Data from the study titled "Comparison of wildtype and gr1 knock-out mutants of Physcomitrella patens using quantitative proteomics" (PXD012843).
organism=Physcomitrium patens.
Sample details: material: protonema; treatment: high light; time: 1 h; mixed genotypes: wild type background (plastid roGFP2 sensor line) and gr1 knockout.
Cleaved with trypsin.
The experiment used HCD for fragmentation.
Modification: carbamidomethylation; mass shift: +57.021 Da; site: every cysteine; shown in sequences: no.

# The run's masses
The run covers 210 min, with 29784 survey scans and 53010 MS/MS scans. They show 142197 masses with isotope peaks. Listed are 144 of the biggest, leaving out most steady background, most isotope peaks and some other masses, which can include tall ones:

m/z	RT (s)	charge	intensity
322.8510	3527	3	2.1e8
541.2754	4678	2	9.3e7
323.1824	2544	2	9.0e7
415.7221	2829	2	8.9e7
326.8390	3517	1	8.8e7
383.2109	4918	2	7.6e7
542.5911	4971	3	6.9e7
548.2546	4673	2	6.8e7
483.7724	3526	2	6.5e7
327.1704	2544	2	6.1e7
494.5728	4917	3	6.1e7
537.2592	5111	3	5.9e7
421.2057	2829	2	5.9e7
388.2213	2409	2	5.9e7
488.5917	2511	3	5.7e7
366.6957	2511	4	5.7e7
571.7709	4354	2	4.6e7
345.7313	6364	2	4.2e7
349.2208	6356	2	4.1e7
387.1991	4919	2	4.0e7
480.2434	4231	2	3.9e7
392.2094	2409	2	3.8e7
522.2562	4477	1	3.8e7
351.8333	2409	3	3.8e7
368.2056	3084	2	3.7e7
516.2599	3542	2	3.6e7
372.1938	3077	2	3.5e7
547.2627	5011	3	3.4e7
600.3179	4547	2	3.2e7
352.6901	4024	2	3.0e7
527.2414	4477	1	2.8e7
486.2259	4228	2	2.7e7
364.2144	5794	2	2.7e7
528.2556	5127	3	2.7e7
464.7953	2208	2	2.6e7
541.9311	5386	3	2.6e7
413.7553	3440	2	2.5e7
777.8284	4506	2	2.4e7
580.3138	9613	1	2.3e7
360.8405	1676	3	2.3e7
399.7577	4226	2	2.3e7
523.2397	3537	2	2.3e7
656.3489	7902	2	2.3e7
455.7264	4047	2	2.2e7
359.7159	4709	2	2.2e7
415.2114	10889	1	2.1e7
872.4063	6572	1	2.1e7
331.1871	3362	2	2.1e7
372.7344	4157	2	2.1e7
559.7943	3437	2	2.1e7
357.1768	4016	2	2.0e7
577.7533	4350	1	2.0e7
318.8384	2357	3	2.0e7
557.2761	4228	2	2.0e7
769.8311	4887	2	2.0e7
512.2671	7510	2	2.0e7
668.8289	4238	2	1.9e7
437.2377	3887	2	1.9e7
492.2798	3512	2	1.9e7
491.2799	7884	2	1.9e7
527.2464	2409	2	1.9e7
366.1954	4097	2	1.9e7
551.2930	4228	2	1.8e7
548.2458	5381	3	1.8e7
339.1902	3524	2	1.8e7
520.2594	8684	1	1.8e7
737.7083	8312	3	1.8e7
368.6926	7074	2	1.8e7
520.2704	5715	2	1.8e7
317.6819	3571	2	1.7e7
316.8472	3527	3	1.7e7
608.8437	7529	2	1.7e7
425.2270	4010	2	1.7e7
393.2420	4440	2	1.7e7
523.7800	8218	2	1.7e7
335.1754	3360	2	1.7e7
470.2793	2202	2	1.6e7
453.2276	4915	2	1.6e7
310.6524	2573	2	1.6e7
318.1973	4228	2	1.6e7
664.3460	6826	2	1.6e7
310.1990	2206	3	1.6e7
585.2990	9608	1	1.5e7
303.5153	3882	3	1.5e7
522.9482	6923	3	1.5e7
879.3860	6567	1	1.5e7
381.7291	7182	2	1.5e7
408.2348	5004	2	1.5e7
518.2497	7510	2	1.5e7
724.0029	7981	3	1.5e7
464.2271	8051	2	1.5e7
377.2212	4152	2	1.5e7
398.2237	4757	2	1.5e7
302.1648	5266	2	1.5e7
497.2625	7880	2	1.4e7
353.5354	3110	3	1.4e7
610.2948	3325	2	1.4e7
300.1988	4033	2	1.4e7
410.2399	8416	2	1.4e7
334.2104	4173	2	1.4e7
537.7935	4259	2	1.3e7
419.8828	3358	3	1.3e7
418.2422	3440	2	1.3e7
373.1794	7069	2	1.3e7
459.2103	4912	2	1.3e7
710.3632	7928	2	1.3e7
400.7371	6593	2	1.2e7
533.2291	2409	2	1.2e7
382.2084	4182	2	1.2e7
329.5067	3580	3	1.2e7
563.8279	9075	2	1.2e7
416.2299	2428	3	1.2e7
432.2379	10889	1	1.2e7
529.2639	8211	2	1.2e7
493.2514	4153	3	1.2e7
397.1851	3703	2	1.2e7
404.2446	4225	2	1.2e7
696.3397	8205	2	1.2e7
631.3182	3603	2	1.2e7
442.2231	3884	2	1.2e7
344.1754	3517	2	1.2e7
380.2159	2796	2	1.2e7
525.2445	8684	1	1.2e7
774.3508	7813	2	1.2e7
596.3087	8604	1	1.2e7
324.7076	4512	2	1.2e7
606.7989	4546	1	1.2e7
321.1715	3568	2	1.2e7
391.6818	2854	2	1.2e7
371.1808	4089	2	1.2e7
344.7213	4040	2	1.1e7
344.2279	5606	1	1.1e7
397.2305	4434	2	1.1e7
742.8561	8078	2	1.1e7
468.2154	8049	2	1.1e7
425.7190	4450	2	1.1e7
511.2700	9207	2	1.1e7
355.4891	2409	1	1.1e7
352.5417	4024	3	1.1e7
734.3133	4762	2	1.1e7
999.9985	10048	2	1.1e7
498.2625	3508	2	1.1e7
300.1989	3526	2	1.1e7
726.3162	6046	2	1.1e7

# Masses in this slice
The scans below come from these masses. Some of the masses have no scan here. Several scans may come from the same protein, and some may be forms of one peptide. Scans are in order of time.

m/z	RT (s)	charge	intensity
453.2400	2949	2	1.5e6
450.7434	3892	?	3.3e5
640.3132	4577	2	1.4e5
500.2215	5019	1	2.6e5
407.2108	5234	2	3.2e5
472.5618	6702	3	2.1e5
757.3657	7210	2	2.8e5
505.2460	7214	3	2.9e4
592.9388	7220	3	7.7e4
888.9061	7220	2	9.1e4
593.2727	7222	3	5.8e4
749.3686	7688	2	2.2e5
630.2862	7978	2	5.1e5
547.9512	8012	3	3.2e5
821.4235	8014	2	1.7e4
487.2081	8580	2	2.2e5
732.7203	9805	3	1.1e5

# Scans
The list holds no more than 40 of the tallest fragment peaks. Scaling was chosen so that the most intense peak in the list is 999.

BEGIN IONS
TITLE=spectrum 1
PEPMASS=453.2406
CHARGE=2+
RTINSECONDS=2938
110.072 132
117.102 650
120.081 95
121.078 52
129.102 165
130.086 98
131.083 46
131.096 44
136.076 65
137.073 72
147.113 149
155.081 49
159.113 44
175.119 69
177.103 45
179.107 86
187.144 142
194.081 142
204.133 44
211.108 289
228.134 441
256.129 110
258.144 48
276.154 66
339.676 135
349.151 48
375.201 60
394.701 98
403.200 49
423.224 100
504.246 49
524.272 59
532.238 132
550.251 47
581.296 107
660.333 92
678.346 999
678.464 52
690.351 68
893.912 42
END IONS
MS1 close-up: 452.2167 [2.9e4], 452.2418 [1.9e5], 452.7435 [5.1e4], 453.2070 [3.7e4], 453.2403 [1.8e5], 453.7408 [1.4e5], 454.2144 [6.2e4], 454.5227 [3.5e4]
Hits:
- VQPGTFEK (0.99)
Annotated peaks: 147.113 = y1, 276.154 = y2, 423.224 = y3, 524.272 = y4, 581.296 = y5, 678.346 = y6, 339.676 = y6^2, 228.134 = b2, 129.102 = y1-H2O, 130.086 = y1-NH3, 258.144 = y2-H2O, 660.333 = y6-H2O, 394.701 = y7-H2O^2, 211.108 = b2-NH3, 155.081 = int PG, 256.129 = int PGT, 403.200 = int PGTF, 532.238 = int PGTFE, 120.081 = immonium F

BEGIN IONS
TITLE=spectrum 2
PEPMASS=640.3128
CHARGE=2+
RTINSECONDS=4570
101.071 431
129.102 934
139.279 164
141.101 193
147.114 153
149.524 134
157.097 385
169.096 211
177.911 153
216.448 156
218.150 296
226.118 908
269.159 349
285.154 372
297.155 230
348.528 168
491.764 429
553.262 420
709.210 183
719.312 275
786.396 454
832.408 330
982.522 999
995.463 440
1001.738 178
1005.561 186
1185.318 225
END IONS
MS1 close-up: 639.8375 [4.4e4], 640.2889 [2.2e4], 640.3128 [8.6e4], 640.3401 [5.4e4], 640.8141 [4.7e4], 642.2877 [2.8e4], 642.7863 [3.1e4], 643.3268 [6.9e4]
Hits:
- GVQYLDQEEAK (0.99)
Annotated peaks: 147.114 = y1, 218.150 = y2, 719.312 = y6, 832.408 = y7, 995.463 = y8, 157.097 = b2, 285.154 = b3, 553.262 = y9-H2O^2, 129.102 = a2, 101.071 = immonium Q

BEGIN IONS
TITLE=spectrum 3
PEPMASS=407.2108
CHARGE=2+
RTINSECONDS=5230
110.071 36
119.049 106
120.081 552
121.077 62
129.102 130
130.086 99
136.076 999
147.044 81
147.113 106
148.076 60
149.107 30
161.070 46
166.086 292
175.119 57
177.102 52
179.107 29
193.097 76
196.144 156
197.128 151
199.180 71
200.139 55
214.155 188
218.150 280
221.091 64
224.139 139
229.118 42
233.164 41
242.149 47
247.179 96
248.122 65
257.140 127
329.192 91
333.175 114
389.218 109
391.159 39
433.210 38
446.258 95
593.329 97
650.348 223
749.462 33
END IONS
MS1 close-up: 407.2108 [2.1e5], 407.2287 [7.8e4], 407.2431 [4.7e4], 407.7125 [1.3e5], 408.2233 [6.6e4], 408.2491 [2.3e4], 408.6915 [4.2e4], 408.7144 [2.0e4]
Hits:
- YGFIDAK (0.99)
Annotated peaks: 147.113 = y1, 218.150 = y2, 333.175 = y3, 446.258 = y4, 593.329 = y5, 650.348 = y6, 221.091 = b2, 129.102 = y1-H2O, 130.086 = y1-NH3, 200.139 = y2-H2O, 193.097 = a2, 229.118 = int ID, 120.081 = immonium F, 136.076 = immonium Y

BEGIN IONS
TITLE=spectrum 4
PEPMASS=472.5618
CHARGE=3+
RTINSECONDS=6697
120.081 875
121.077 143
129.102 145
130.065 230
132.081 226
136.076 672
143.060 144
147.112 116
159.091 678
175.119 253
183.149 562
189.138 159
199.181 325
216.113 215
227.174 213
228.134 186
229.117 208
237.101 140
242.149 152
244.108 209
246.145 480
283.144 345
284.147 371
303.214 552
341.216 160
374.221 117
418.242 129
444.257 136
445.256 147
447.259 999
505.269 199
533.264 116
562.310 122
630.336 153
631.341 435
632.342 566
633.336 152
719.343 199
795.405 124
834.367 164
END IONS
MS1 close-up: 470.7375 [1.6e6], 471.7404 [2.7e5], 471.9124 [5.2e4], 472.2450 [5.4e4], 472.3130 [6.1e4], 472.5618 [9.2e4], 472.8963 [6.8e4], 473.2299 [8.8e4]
Hits:
- PIGWQDWDDKR (0.99)
Annotated peaks: 175.119 = y1, 303.214 = y2, 418.242 = y3, 533.264 = y4, 719.343 = y5, 834.367 = y6, 183.149 = a2, 159.091 = immonium W

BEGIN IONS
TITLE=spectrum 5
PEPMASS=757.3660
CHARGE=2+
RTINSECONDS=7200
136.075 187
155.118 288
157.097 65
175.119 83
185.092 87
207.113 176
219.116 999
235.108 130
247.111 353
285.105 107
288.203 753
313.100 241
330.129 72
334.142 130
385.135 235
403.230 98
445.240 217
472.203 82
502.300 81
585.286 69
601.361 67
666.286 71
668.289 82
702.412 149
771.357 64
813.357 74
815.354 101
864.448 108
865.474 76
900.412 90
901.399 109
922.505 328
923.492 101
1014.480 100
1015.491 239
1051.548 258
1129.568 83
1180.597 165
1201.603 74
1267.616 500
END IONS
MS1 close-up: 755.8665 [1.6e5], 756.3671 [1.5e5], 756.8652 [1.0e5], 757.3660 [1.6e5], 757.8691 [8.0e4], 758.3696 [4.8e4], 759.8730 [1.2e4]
Hits:
- M[Oxidation]VSEEGYTVVDIR (0.99)
Annotated peaks: 175.119 = y1, 288.203 = y2, 403.230 = y3, 502.300 = y4, 601.361 = y5, 702.412 = y6, 865.474 = y7, 922.505 = y8, 1051.548 = y9, 1180.597 = y10, 1267.616 = y11, 247.111 = b2, 334.142 = b3, 219.116 = a2, 136.075 = immonium Y

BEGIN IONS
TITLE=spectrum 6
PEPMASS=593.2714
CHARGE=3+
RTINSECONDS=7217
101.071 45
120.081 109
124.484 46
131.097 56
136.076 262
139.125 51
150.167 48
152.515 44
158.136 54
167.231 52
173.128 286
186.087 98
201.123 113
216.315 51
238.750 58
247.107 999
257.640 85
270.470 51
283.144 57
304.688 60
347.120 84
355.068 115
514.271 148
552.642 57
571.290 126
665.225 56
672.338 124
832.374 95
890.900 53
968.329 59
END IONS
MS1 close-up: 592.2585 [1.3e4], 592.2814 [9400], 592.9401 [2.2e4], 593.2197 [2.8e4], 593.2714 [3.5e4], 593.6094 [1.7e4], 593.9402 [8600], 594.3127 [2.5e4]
Hits:
- TVFYAEYACTGPGANR with an M+1 precursor (0.90)
Annotated peaks: 514.271 = y5, 257.640 = y5^2, 571.290 = y6, 672.338 = y7, 832.374 = y8, 201.123 = b2, 173.128 = a2, 120.081 = immonium F, 136.076 = immonium Y

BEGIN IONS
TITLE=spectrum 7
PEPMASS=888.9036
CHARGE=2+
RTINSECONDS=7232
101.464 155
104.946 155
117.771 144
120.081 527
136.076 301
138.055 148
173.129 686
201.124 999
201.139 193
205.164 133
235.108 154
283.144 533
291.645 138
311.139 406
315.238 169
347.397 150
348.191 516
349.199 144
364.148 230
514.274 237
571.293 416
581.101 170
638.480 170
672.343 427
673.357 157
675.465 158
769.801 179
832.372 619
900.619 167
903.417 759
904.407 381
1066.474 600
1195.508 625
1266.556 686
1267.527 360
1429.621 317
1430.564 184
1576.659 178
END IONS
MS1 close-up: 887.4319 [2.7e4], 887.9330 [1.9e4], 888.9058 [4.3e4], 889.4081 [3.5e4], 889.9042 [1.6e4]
Hits:
- TVFYAEYACTGPGANR (0.99)
Annotated peaks: 514.274 = y5, 571.293 = y6, 672.343 = y7, 832.372 = y8, 903.417 = y9, 1066.474 = y10, 1195.508 = y11, 1266.556 = y12, 1429.621 = y13, 201.124 = b2, 348.191 = b3, 173.129 = a2, 235.108 = int YA, 283.144 = int FY-CO, 311.139 = int FY, 364.148 = int YAE, 120.081 = immonium F, 136.076 = immonium Y

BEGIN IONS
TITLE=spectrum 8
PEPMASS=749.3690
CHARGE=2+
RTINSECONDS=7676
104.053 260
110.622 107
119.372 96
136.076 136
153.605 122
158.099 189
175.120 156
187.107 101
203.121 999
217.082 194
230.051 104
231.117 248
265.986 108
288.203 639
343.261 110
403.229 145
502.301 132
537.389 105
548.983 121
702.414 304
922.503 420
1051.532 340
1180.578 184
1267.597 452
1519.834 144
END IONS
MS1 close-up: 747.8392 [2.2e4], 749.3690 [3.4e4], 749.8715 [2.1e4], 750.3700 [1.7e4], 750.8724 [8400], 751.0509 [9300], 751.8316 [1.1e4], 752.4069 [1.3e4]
Relative to scan 5, the neutral mass is about 15.99 Da lighter. Recurring here: that scan's y2, y3, y4, y6, y8, y9, y10 and y11. Moved by the same mass: scan 5's b2 to 231.117.
Hits:
- MVSEEGYTVVDIR (0.99)
Annotated peaks: 175.120 = y1, 288.203 = y2, 403.229 = y3, 502.301 = y4, 702.414 = y6, 922.503 = y8, 1051.532 = y9, 1180.578 = y10, 1267.597 = y11, 231.117 = b2, 203.121 = a2, 187.107 = int VS, 217.082 = int SE, 104.053 = immonium M, 136.076 = immonium Y

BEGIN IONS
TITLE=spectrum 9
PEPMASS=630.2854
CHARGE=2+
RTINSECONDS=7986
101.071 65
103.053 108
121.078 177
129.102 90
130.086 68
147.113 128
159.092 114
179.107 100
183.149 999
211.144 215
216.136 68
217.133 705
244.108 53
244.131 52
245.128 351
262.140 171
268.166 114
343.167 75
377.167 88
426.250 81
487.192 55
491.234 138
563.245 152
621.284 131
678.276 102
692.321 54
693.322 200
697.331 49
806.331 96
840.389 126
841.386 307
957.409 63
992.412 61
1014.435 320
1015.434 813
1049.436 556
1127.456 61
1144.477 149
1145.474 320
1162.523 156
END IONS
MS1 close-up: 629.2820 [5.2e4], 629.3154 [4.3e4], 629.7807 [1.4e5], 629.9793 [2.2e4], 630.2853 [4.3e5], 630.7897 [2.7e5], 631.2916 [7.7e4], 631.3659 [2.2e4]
Against scan 4, this peptide measures about 156.11 Da lighter. Shifted by that mass: scan 4's y3 to 262.140 (y2 here), y4 to 377.167 (y3 here), y5 to 563.245 (y4 here), y6 to 678.276 (y5 here).
Hits:
- PIGWQDWDDK (0.99)
Annotated peaks: 147.113 = y1, 262.140 = y2, 377.167 = y3, 563.245 = y4, 678.276 = y5, 806.331 = y6, 992.412 = y7, 1049.436 = y8, 1162.523 = y9, 211.144 = b2, 268.166 = b3, 697.331 = b6, 129.102 = y1-H2O, 130.086 = y1-NH3, 244.131 = y2-H2O, 183.149 = a2, 621.284 = precursor-H2O^2, 244.108 = int GW, 487.192 = int GWQD, 101.071 = immonium Q, 159.092 = immonium W

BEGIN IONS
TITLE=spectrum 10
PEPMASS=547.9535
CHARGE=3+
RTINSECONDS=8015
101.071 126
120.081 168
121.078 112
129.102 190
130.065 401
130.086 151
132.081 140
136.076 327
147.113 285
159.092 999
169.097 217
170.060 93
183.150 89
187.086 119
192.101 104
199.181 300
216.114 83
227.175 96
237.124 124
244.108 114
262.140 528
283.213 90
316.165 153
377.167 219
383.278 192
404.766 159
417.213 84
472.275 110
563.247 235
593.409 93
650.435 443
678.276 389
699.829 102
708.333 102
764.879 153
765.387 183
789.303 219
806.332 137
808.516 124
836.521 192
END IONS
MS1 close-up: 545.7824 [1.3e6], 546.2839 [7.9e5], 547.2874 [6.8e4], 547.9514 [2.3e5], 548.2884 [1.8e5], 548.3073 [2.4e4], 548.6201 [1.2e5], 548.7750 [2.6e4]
Against scan 9, this peptide measures about 382.28 Da heavier. Recurring here: that scan's y1, y2, y3, y4, y5 and y6. Shifted by that mass: that scan's b3 to 650.435 (b6 here).
Hits:
- IIRPIGWQDWDDK (0.99)
Annotated peaks: 147.113 = y1, 262.140 = y2, 377.167 = y3, 563.247 = y4, 678.276 = y5, 806.332 = y6, 708.333 = y11^2, 764.879 = y12^2, 227.175 = b2, 383.278 = b3, 593.409 = b5, 650.435 = b6, 836.521 = b7, 129.102 = y1-H2O, 130.086 = y1-NH3, 789.303 = y6-NH3, 699.829 = y11-NH3^2, 199.181 = a2, 808.516 = a7, 216.114 = int GW-CO, 244.108 = int GW, 101.071 = immonium Q, 159.092 = immonium W, 765.387 = y12^2+i

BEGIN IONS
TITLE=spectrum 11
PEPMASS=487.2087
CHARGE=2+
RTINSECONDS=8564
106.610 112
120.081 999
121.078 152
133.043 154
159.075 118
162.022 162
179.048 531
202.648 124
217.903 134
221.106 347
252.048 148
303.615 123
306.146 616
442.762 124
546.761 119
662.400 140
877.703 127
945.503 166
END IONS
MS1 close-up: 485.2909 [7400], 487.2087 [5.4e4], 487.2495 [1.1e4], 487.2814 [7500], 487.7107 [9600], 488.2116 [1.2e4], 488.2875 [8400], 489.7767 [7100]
Hits:
- TGFVFDQC (0.25)
- none of these (0.75)
Annotated peaks: 179.048 = y1, 159.075 = b2, 306.146 = b3, 120.081 = immonium F, 133.043 = immonium C(cam)

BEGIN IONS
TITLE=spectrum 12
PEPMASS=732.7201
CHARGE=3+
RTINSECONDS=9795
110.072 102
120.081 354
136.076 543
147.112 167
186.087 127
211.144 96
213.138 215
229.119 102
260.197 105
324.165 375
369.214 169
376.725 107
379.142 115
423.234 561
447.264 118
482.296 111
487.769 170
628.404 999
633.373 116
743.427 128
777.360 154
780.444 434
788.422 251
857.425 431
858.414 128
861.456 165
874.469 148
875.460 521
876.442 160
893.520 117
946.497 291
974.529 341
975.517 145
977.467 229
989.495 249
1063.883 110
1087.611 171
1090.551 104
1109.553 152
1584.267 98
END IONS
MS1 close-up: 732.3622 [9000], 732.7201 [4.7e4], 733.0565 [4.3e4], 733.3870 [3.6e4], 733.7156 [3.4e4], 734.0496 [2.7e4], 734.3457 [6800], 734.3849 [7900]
Hits:
- SVHVPLFIANEDMDPGTLIK (0.99)
Annotated peaks: 147.112 = y1, 260.197 = y2, 628.404 = y6, 743.427 = y7, 874.469 = y8, 989.495 = y9, 324.165 = b3, 423.234 = b4, 633.373 = b6, 780.444 = b7, 893.520 = b8, 447.264 = b8^2, 186.087 = int AN, 211.144 = int PL, 369.214 = int PGTL, 482.296 = int PGTLI, 110.072 = immonium H, 120.081 = immonium F

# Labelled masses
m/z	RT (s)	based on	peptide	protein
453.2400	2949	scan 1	VQPGTFEK	Rhodanese domain-containing protein (A0A2K1JYR4)
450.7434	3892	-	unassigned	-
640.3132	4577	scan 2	GVQYLDQEEAK	Rhodanese domain-containing protein (A0A2K1JYR4)
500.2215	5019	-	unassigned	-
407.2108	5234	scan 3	YGFIDAK	pme1
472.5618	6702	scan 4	PIGWQDWDDKR	pme1
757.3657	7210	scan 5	M[Oxidation]VSEEGYTVVDIR	Rhodanese domain-containing protein (A0A2K1JYR4)
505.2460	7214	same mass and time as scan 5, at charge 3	M[Oxidation]VSEEGYTVVDIR	Rhodanese domain-containing protein (A0A2K1JYR4)
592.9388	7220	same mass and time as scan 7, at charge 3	TVFYAEYACTGPGANR	pme1
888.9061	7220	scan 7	TVFYAEYACTGPGANR	pme1
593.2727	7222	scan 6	TVFYAEYACTGPGANR with an M+1 precursor	pme1
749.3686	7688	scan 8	MVSEEGYTVVDIR	Rhodanese domain-containing protein (A0A2K1JYR4)
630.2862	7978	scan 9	PIGWQDWDDK	pme1
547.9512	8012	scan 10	IIRPIGWQDWDDK	pme1
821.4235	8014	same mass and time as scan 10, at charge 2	IIRPIGWQDWDDK	pme1
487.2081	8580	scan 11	TGFVFDQC (only a guess)	pme1, if the peptide is right
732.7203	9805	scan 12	SVHVPLFIANEDMDPGTLIK	Rhodanese domain-containing protein (A0A2K1JYR4)

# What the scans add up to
- Scans 1, 2, 5, 8 and 12: 4 peptides of Rhodanese domain-containing protein (LOC112288082, A0A2K1JYR4). These scans cover residues 83-93, 95-107, 120-139 and 211-218 of its 271 residues.
- Scans 3, 4, 6, 7, 9 and 10: 5 peptides of Pectinesterase (pme1, A9TIA5). These scans cover residues 306-319, 323-338 and 359-365 of its 371 residues. Scan 11 may belong here too.